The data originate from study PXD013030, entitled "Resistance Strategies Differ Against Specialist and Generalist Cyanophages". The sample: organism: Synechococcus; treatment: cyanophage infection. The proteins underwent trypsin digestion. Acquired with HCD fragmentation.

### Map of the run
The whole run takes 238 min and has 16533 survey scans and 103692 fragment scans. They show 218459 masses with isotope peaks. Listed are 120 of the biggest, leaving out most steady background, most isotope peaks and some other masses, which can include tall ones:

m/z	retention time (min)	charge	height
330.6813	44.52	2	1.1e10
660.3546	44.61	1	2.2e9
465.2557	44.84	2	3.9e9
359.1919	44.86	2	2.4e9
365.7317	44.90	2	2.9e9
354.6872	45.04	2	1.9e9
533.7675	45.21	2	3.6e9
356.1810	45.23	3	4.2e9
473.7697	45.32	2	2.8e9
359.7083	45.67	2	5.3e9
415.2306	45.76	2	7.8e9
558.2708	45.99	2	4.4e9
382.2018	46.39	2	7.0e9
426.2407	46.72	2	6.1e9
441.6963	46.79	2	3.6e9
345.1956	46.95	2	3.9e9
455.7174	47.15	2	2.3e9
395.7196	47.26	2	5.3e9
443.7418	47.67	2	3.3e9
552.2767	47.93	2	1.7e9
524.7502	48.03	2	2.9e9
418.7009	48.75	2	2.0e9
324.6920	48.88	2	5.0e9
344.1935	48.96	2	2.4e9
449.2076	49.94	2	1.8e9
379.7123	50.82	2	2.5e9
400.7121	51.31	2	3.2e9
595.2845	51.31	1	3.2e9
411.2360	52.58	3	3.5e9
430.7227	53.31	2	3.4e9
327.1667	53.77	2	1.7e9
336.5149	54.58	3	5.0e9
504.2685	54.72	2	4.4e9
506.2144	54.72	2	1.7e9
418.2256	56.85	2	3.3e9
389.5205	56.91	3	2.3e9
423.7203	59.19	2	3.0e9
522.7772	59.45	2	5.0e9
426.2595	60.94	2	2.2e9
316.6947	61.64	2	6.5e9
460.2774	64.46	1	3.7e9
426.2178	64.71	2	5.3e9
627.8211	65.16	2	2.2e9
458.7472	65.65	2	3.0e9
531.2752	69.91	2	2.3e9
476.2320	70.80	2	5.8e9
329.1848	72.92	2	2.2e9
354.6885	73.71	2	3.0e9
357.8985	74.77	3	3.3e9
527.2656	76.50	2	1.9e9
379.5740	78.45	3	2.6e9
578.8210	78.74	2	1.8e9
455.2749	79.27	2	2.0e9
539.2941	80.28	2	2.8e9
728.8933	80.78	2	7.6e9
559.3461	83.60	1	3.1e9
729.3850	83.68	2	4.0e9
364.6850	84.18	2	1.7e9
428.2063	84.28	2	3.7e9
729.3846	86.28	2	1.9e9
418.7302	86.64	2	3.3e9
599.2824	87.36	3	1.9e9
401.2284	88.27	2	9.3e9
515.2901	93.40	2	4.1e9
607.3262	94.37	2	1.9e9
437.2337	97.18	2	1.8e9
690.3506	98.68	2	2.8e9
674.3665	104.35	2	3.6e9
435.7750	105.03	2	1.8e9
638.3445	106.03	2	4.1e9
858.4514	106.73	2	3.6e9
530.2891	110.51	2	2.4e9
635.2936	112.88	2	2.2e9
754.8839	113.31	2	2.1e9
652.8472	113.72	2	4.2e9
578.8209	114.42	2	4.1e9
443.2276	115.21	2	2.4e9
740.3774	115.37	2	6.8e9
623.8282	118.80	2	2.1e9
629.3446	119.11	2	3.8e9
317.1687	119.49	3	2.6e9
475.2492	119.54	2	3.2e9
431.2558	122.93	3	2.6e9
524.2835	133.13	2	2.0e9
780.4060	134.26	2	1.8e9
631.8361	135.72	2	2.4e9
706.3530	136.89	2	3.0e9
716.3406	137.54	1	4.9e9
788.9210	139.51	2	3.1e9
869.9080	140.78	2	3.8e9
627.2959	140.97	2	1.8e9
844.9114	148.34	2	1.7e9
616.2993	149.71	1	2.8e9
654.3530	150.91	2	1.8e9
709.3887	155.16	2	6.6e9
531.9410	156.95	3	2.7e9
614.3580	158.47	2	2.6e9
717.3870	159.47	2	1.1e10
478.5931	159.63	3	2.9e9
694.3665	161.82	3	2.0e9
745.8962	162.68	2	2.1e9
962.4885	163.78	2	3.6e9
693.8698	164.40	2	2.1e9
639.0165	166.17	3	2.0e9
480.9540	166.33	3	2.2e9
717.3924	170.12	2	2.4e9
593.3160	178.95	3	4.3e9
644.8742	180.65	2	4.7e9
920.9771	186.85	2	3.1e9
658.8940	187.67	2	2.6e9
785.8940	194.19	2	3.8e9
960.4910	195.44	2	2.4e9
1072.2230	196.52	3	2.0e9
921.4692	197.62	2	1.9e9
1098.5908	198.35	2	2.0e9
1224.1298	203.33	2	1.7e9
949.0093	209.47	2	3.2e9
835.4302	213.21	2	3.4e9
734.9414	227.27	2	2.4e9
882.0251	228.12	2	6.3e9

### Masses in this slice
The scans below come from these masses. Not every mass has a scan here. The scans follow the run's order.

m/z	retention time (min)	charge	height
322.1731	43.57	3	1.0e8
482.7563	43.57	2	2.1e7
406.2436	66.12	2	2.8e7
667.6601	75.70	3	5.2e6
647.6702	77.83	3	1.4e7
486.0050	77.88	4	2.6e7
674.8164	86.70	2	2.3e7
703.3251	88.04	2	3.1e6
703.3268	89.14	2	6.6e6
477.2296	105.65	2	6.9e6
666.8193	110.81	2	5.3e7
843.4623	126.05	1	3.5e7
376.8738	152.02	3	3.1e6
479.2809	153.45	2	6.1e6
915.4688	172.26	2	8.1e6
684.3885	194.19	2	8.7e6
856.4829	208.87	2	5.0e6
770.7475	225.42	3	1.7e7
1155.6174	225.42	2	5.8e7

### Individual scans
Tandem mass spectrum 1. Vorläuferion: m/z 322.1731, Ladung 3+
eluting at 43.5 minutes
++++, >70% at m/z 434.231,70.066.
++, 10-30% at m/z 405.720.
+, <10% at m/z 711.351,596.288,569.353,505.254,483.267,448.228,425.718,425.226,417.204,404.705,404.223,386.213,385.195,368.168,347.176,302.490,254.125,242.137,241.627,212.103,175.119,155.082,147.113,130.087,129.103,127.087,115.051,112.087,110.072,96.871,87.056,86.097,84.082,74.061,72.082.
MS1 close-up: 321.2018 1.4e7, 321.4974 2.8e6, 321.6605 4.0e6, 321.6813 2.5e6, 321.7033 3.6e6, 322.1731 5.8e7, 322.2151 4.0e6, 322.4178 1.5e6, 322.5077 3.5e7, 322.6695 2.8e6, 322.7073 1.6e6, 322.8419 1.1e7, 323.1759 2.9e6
Interpreted peaks: y1 +R = 175.119, y4 +GGP = 386.213, y5 +P = 483.267, y5++ = 242.137, y8++ +GNR = 405.720, y9++ +G = 434.231, b2 +PG = 155.082, b3 +G = 212.103, b5++ +NR = 241.627, b8++ +PGG = 347.176, y9-NH3++ = 425.718, a2 = 127.087, internal GG = 115.051, internal GGNR = 385.195, internal GNRP = 425.226, immonium P = 70.066, immonium N = 87.056, immonium R-NH3 = 112.087
Call: PGGNRPGGPR - almost certain

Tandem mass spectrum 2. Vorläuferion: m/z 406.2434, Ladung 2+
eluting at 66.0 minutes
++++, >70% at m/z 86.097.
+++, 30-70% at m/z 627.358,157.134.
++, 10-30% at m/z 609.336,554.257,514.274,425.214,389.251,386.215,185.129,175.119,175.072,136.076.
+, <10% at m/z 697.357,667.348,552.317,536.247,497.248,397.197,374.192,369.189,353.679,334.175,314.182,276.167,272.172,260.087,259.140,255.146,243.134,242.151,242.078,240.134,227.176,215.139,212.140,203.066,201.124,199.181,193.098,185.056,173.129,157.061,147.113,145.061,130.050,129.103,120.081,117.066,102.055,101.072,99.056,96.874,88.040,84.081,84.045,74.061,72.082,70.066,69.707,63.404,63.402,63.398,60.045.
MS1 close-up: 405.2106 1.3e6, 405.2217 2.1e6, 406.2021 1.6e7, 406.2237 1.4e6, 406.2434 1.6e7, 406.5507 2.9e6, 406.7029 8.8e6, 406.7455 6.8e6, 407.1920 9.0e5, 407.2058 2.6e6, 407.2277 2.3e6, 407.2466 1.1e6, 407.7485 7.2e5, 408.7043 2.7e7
Interpreted peaks: y1 +R = 175.119, y2 +P = 272.172, y3 +N = 386.215, y4 +Q = 514.274, y5 +I = 627.358, y5++ = 314.182, b2 +AL = 185.129, y2-NH3 = 255.146, y3-NH3 = 369.189, y4-NH3 = 497.248, a2 = 157.134, internal LI-CO = 199.181, internal LI = 227.176, internal IQ = 242.151, immonium P = 70.066, immonium Q-NH3 = 84.045, immonium L/I = 86.097, immonium Q = 101.072
Call: ALIQNPR - almost certain

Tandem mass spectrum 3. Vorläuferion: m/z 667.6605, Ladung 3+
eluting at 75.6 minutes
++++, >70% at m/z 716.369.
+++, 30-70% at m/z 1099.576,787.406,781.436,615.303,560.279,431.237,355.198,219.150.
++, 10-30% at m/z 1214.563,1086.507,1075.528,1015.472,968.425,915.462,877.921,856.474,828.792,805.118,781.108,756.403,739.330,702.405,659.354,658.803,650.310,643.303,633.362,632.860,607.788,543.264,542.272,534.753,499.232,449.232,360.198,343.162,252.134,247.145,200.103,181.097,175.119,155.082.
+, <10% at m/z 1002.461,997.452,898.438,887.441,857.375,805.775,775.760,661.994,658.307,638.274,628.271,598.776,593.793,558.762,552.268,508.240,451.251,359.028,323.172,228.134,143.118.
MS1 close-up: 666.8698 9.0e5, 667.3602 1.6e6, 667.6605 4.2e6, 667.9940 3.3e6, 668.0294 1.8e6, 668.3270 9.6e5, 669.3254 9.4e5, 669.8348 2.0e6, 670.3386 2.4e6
Interpreted peaks: y1 +R = 175.119, y3 +GQ = 360.198, y4 +A = 431.237, y5 +E = 560.279, y6 +V = 659.354, y7 +G = 716.369, y8 +A = 787.406, y9 +Q = 915.462, y18++ = 877.921, b2 +FV = 247.145, b5 +ASH = 542.272, b10 = 1015.472, b10++ = 508.240, b11 +A = 1086.507, b12 +Q = 1214.563, b12++ = 607.788, b13++ +A = 643.303, y9-NH3 = 898.438, y9-H2O++ = 449.232, b10-H2O = 997.452, b10-H2O++ = 499.232, b11-H2O++ = 534.753, b12-H2O++ = 598.776, a2 = 219.150, internal AQ = 200.103, internal AGV = 228.134
Call: FVASHPM[Oxidation]AGTAQAGVEAGQR - almost certain

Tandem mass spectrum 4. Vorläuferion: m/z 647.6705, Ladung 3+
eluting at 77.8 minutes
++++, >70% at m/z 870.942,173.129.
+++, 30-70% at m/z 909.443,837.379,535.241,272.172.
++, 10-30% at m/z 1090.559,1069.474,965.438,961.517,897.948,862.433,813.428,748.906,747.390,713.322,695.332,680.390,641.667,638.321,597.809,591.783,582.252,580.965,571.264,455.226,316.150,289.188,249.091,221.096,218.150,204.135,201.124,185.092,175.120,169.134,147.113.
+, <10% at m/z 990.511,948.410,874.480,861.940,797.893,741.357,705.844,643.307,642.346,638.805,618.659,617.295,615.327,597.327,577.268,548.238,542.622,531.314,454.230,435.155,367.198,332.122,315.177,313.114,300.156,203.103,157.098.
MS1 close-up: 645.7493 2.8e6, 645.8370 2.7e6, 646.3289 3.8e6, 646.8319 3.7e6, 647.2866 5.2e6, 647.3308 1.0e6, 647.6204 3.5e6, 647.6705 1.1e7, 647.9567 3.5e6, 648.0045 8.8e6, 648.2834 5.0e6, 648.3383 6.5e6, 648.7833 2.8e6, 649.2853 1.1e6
Interpreted peaks: y1 +K = 147.113, y2 +A = 218.150, y3 +A = 289.188, y5 +IE = 531.314, y7 +TD = 747.390, y9 +DK = 990.511, y13++ = 748.906, y14++ +E = 813.428, y14+++ = 542.622, y15++ +D = 870.942, y15+++ = 580.965, y16+++ +I = 618.659, b2 +SI = 201.124, b3 +D = 316.150, b5 +EH = 582.252, b6 +I = 695.332, b10++ = 597.809, b12++ +TD = 705.844, b15++ +IEA = 862.433, b16++ +A = 897.948, y11-NH3++ = 615.327, y15-H2O++ = 861.940, a2 = 173.129, precursor-H2O+++ = 641.667
Call: SIDEHIQKDKTDIEAAK - almost certain

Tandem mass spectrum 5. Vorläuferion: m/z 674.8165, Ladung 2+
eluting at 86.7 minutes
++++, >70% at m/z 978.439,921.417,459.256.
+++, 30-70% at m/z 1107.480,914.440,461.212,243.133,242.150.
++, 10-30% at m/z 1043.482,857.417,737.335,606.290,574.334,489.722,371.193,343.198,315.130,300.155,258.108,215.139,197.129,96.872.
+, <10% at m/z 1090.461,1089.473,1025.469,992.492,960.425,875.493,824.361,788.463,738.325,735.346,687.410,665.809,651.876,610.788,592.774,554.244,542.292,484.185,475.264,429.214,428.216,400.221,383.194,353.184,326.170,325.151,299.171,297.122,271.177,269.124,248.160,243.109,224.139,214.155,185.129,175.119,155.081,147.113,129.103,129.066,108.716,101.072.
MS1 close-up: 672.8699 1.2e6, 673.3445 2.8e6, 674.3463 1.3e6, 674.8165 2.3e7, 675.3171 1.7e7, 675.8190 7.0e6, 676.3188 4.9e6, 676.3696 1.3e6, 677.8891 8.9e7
Interpreted peaks: y1 +K = 147.113, y2 +T = 248.160, y5 +PGG = 459.256, y6 +M[Oxidation] = 606.290, y7 +M = 737.335, y8 +S = 824.361, y9 +P = 921.417, y9++ = 461.212, y10 +G = 978.439, y10++ = 489.722, y11 +E = 1107.480, y11++ = 554.244, y12++ +L = 610.788, b2 +GA = 129.066, b3 +L = 242.150, b4 +E = 371.193, b5 +G = 428.216, y1-H2O = 129.103, y6-CH4SO = 542.292, y9-CH4SO = 857.417, y9-CH4SO++ = 429.214, y10-CH4SO = 914.440, y10-H2O = 960.425, y11-CH4SO = 1043.482, y11-H2O = 1089.473, y11-NH3 = 1090.461, b3-H2O = 224.139, b4-H2O = 353.184, a2 = 101.072, a3 = 214.155, a4 = 343.198, a5 = 400.221, precursor-H2O++ = 665.809, internal GP = 155.081, internal AL = 185.129, internal LE-CO = 215.139, internal LE = 243.133, internal LEG = 300.155
Call: GALEGPSMM[Oxidation]PGGTK - almost certain

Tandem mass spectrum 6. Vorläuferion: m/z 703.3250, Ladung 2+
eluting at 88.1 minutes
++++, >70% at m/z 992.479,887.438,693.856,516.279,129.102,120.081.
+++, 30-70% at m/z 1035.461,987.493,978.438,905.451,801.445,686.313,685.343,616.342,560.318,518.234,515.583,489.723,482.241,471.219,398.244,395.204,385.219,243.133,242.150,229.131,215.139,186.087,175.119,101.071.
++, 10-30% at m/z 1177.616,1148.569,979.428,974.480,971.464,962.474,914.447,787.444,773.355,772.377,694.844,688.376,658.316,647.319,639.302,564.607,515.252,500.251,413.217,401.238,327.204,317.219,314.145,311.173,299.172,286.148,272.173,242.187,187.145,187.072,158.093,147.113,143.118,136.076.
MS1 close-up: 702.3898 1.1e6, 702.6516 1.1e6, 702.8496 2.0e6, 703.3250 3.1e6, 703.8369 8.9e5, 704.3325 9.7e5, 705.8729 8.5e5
Interpreted peaks: no ion series assigned
Call: no reliable match

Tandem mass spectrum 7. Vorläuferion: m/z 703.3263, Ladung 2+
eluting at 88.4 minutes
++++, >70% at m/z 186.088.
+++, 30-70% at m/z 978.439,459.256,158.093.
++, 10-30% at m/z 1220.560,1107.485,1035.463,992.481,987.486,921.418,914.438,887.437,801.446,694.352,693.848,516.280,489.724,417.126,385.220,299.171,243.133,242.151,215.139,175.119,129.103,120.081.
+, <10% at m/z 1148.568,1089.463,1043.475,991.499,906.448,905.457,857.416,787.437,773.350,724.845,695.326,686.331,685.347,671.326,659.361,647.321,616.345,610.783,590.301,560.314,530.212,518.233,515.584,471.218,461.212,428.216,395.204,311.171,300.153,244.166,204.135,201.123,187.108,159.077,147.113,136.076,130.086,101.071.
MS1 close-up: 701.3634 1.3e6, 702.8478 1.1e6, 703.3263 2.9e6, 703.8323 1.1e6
Against scan 5, the neutral mass is about 57.02 Da heavier. Shared peaks include scan 5's y1, y5, y9, y9++, y10, y10++, y11 and y12++. Shifted by that mass: that scan's b2 to 186.088, b3 to 299.171, b4 to 428.216.
Interpreted peaks: y1 +K = 147.113, y5 = 459.256, y6 +M = 590.301, y9 +PSM[Oxidation] = 921.418, y9++ = 461.212, y10 +G = 978.439, y10++ = 489.724, y11 +E = 1107.485, y12 +L = 1220.560, y12++ = 610.783, b2 +[Carbamidomethyl]-GA = 186.088, b3 +L = 299.171, b4 +E = 428.216, y1-H2O = 129.103, y1-NH3 = 130.086, y9-CH4SO = 857.416, y10-CH4SO = 914.438, y11-H2O = 1089.463, a2 = 158.093, precursor-CH4SO++ = 671.326, internal GT = 159.077, internal LE-CO = 215.139, internal LE = 243.133
Call: [Carbamidomethyl]-GALEGPSM[Oxidation]MPGGTK - about even; else [Carbamidomethyl]-GALEGPSMM[Oxidation]PGGTK - less likely
The fragments leave the site open.

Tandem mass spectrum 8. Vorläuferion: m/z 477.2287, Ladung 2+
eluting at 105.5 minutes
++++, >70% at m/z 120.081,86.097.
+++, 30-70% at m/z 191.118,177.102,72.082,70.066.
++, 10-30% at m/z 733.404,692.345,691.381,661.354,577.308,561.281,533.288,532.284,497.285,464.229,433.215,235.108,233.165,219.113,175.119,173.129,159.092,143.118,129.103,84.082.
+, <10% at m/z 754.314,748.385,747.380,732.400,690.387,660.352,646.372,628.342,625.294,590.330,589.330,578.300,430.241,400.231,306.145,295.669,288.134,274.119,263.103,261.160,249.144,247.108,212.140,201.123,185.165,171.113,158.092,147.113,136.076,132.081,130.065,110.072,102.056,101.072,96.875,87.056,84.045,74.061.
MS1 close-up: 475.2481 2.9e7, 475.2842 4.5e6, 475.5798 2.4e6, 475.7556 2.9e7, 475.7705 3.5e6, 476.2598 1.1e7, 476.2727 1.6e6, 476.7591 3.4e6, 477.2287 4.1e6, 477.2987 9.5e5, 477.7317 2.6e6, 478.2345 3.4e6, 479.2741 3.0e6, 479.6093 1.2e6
Interpreted peaks: y1 +R = 175.119, y4 +AM[Oxidation]A = 464.229, y5 +L = 577.308, y6 +D = 692.345, y1-NH3 = 158.092, y4-CH4SO = 400.231, y6-CH4SO = 628.342, a2 = 87.056, immonium L/I = 86.097, immonium F = 120.081
Call: GGFDLAM[Oxidation]AR - almost certain
Likely co-fragmented peptide: AFSLVGNSR, charge 2, m/z 475.76; its peaks: b2 = 219.113, b3 = 306.145, y4 = 433.215, y5 = 532.284, y7 = 732.400

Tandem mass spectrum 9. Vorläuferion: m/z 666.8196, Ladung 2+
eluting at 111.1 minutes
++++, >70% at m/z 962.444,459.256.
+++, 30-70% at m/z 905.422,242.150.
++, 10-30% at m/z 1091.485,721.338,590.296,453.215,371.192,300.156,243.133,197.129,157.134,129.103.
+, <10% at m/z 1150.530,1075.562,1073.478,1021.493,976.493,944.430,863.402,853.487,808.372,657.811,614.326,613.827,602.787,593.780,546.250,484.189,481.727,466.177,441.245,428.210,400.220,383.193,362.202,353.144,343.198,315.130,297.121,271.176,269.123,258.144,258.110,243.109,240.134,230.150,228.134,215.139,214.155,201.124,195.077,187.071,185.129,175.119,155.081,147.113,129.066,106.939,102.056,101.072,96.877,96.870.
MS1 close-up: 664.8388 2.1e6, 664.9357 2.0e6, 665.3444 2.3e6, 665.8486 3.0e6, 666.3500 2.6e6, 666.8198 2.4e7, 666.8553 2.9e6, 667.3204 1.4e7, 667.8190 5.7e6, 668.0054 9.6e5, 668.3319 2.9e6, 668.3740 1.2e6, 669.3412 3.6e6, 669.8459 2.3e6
Compared with scan 5, this peptide measures about 15.99 Da lighter. Recurring here: scan 5's b2, b3, b4, b5, y1 and y5. Shifted by that mass, divided by the ion's charge: that scan's y6 to 590.296, y7 to 721.338, y8 to 808.372, y9 to 905.422, y9++ to 453.215.
Interpreted peaks: y1 +K = 147.113, y4 +GGT = 362.202, y5 +P = 459.256, y6 +M = 590.296, y7 +M = 721.338, y8 +S = 808.372, y9 +P = 905.422, y9++ = 453.215, y10 +G = 962.444, y10++ = 481.727, y11 +E = 1091.485, y11++ = 546.250, y12++ +L = 602.787, b2 +GA = 129.066, b3 +L = 242.150, b4 +E = 371.192, b5 +G = 428.210, y1-H2O = 129.103, y2-H2O = 230.150, y5-H2O = 441.245, y10-H2O = 944.430, y11-H2O = 1073.478, y12-H2O++ = 593.780, a2 = 101.072, a3 = 214.155, a4 = 343.198, a5 = 400.220, precursor-H2O++ = 657.811, internal GP = 155.081, internal AL-CO = 157.134, internal AL = 185.129, internal EG = 187.071, internal LE-CO = 215.139, internal LE = 243.133, internal LEG = 300.156, immonium E = 102.056
Call: GALEGPSMMPGGTK - almost certain

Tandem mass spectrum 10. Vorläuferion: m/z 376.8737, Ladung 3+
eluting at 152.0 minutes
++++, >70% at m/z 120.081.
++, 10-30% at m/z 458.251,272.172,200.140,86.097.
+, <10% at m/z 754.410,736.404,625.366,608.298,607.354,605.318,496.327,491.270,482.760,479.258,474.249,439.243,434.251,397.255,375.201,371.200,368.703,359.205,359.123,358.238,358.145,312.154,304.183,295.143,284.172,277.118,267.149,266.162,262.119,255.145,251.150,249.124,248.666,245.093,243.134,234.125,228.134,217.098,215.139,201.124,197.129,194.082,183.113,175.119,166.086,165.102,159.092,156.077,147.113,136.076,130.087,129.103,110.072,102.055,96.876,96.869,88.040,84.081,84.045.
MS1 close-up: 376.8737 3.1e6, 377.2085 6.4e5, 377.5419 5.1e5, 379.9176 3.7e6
Interpreted peaks: y1 +K = 147.113, y2 +H = 284.172, y3 +L = 397.255, y4 +V = 496.327, y4++ = 248.666, y5 +E = 625.366, y6 +E = 754.410, y7++ +L = 434.251, y8++ +N = 491.270, b2 +FN = 262.119, b3 +L = 375.201, y1-H2O = 129.103, y1-NH3 = 130.087, y2-H2O = 266.162, y5-H2O = 607.354, y5-H2O++ = 304.183, y6-H2O = 736.404, y6-H2O++ = 368.703, y8-NH3++ = 482.760, b2-NH3 = 245.093, a2 = 234.125, precursor-NH3+++ = 371.200, internal NL-CO = 200.140, internal LE-CO = 215.139, internal NL = 228.134, internal LE = 243.134, internal LH = 251.150, internal EVLH = 479.258, immonium E-H2O = 84.045, immonium K-NH3 = 84.081, immonium L/I = 86.097, immonium E = 102.055, immonium H = 110.072, immonium F = 120.081
Call: FNLEEVLHK - almost certain

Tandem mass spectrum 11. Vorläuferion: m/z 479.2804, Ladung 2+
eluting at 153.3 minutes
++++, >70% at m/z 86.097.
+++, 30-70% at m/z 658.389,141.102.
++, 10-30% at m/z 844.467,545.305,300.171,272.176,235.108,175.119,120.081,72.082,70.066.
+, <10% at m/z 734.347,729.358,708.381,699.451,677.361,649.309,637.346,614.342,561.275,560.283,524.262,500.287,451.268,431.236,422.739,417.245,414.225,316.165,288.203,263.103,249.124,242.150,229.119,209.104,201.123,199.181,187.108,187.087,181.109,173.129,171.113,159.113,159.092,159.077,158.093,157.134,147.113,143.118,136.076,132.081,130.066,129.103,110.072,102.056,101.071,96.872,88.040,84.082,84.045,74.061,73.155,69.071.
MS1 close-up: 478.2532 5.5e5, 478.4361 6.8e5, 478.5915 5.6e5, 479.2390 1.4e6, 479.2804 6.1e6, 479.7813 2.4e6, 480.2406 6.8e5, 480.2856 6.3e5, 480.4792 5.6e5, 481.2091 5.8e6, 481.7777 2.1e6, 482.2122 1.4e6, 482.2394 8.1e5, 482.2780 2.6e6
Interpreted peaks: y1 +R = 175.119, y2 +L = 288.203, y3 +E = 417.245, y4 +Q = 545.305, y5 +L = 658.389, y6 +W = 844.467, y6++ = 422.739, b2 +IW = 300.171, y1-NH3 = 158.093, y6-NH3++ = 414.225, a2 = 272.176, internal LQ = 242.150, immonium E-H2O = 84.045, immonium L/I = 86.097, immonium Q = 101.071, immonium E = 102.056, immonium W = 159.092
Call: IWLQELR - almost certain

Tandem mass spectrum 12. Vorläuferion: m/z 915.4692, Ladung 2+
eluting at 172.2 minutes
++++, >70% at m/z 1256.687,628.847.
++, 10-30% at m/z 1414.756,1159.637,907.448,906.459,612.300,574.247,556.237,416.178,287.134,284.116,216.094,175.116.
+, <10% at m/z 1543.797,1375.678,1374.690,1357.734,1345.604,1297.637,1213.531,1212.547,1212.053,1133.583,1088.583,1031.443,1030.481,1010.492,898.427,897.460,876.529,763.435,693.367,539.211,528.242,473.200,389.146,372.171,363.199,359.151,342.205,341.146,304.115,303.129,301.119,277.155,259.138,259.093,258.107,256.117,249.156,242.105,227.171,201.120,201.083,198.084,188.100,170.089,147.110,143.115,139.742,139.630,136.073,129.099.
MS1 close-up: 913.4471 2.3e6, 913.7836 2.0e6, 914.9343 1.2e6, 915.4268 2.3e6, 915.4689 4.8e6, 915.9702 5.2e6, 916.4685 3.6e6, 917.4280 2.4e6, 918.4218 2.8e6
Interpreted peaks: y3 +TSR = 363.199, y7 = 763.435, y11 = 1159.637, y12 +P = 1256.687, y12++ = 628.847, y13 +T = 1357.734, y14 +G = 1414.756, y15 +E = 1543.797, b3 +[Carbamidomethyl]-SAA = 287.134, b4 +E = 416.178, b5 +G = 473.200, b6 +T = 574.247, b6-H2O = 556.237, a3 = 259.138, precursor-H2O++ = 906.459, internal AEG = 258.107
Call: [Carbamidomethyl]-SAAEGTPPGELSSLLTSR - more likely than not

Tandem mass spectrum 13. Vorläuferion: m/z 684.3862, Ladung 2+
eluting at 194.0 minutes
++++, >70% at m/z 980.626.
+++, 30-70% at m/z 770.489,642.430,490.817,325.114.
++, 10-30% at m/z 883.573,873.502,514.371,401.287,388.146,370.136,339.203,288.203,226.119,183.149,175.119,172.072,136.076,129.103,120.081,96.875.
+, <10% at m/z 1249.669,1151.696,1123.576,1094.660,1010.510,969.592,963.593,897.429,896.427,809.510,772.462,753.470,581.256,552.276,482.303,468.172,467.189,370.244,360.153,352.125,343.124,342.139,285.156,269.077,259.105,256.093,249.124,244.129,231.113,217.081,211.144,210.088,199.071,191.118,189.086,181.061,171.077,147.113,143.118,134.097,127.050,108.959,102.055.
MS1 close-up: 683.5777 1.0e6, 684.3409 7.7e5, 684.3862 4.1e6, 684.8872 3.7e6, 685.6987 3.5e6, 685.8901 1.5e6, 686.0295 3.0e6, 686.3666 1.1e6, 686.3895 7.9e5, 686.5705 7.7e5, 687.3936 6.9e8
Interpreted peaks: y1 +R = 175.119, y2 +L = 288.203, y3 +L = 401.287, y4 +L = 514.371, y5 +Q = 642.430, y6 +Q = 770.489, y7 +L = 883.573, y8 +P = 980.626, y8++ = 490.817, y9 +N = 1094.660, y10 +G = 1151.696, b2 +ES = 217.081, b4 +GN = 388.146, y8-NH3 = 963.593, y8-NH3++ = 482.303, b2-H2O = 199.071, b3-H2O = 256.093, b4-H2O = 370.136, b5-H2O = 467.189, b5-NH3 = 468.172, b6-NH3 = 581.256, a1 = 102.055, a2 = 189.086, a4 = 360.153, internal GN = 172.072, internal PL-CO = 183.149, internal PL = 211.144, internal SGN = 259.105, internal PLQ = 339.203
Call: ESGNPLQQLLLR - almost certain

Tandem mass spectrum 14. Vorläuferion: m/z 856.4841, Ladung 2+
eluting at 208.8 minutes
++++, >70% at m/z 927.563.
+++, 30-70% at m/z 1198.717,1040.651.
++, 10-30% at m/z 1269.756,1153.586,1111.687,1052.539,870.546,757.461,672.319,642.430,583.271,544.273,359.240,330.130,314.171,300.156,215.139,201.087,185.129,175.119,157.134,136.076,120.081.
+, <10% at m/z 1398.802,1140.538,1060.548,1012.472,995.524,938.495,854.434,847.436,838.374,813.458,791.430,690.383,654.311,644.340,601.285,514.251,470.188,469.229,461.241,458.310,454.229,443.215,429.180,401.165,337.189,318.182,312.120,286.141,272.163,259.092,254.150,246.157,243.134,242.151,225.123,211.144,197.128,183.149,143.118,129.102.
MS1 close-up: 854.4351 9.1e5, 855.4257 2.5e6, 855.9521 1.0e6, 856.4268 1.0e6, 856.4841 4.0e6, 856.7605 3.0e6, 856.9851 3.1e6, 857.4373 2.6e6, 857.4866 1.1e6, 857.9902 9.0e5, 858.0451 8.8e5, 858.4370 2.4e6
Interpreted peaks: y1 +R = 175.119, y2 +A = 246.157, y3 +L = 359.240, y4 +V = 458.310, y6 +AL = 642.430, y7 +D = 757.461, y8 +L = 870.546, y9 +G = 927.563, y10 +L = 1040.651, y11 +A = 1111.687, y12 +S = 1198.717, y13 +A = 1269.756, y14 +E = 1398.802, b2 +LA = 185.129, b3 +E = 314.171, b4 +E = 443.215, b5 +A = 514.251, b6 +S = 601.285, b7 +A = 672.319, y16-NH3++ = 791.430, b6-H2O = 583.271, b7-H2O = 654.311, a2 = 157.134, internal AE = 201.087, internal ALG = 242.151, internal SAL-H2O = 254.150, internal EE = 259.092, internal SAL = 272.163, internal GLD = 286.141, internal LDA = 300.156, internal AEE-H2O = 312.120, internal AEE = 330.130, internal AEEA = 401.165
Call: LAEEASALGLDALVLAR - almost certain

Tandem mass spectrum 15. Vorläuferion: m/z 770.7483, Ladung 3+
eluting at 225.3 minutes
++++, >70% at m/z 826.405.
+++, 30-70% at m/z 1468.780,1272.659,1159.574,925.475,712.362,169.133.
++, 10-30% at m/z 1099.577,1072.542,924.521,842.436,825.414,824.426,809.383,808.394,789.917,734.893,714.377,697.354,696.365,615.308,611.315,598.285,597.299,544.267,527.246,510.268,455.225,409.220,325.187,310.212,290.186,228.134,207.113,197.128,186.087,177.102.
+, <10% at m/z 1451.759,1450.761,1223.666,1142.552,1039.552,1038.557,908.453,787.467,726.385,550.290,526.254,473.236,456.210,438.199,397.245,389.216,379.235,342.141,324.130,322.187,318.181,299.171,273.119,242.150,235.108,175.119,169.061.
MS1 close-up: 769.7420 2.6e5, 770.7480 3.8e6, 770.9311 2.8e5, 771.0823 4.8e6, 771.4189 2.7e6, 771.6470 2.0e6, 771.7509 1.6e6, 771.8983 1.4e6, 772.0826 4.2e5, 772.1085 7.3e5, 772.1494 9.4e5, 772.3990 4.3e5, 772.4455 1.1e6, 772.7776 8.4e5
Interpreted peaks: y1 +R = 175.119, y2 +F = 322.187, y3 +S = 409.220, y4 +T = 510.268, y5 +T = 611.315, y6 +T = 712.362, y7 +N = 826.405, y8 +V = 925.475, y9 +F = 1072.542, y10 +S = 1159.574, y11 +L = 1272.659, y13 +PV = 1468.780, y13++ = 734.893, b2 +AN = 186.087, b3 +S = 273.119, b5 +SL = 473.236, b6 +A = 544.267, b7 +A = 615.308, b8 +V = 714.377, b9 +Q = 842.436, b11 +PV = 1038.557, y7-H2O = 808.394, y7-NH3 = 809.383, y8-NH3 = 908.453, y10-NH3 = 1142.552, y13-H2O = 1450.761, y13-NH3 = 1451.759, y13-NH3++ = 726.385, y14-H2O++ = 789.917, b2-NH3 = 169.061, b4-H2O = 342.141, b5-H2O = 455.225, b5-NH3 = 456.210, b6-NH3 = 527.246, b7-H2O = 597.299, b7-NH3 = 598.285, b8-H2O = 696.365, b8-NH3 = 697.354, b9-H2O = 824.426, b9-NH3 = 825.414, internal PV-CO = 169.133, internal PV = 197.128, internal SF-CO = 207.113, internal VQ = 228.134, internal SF = 235.108, internal AAV = 242.150, internal AVQ = 299.171, internal PVL = 310.212, internal VQP = 325.187, internal PVLS = 397.245, b11 iso1 = 1039.552
Call: ANSSLAAVQPVLSFVNTTTSFR - highly likely

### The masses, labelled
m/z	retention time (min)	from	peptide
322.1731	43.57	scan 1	PGGNRPGGPR
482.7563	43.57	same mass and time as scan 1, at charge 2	PGGNRPGGPR
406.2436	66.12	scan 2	ALIQNPR
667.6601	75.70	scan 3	FVASHPM[Oxidation]AGTAQAGVEAGQR
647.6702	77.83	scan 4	SIDEHIQKDKTDIEAAK
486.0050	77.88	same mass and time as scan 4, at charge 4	SIDEHIQKDKTDIEAAK
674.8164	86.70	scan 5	GALEGPSMM[Oxidation]PGGTK
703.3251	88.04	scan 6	unlabelled
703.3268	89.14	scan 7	[Carbamidomethyl]-GALEGPSM[Oxidation]MPGGTK (uncertain)
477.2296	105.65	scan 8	GGFDLAM[Oxidation]AR
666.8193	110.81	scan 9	GALEGPSMMPGGTK
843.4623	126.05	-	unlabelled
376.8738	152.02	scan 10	FNLEEVLHK
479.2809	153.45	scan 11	IWLQELR
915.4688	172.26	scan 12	[Carbamidomethyl]-SAAEGTPPGELSSLLTSR (uncertain)
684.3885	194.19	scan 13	ESGNPLQQLLLR
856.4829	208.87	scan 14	LAEEASALGLDALVLAR
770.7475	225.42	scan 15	ANSSLAAVQPVLSFVNTTTSFR
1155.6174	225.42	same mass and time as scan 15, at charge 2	ANSSLAAVQPVLSFVNTTTSFR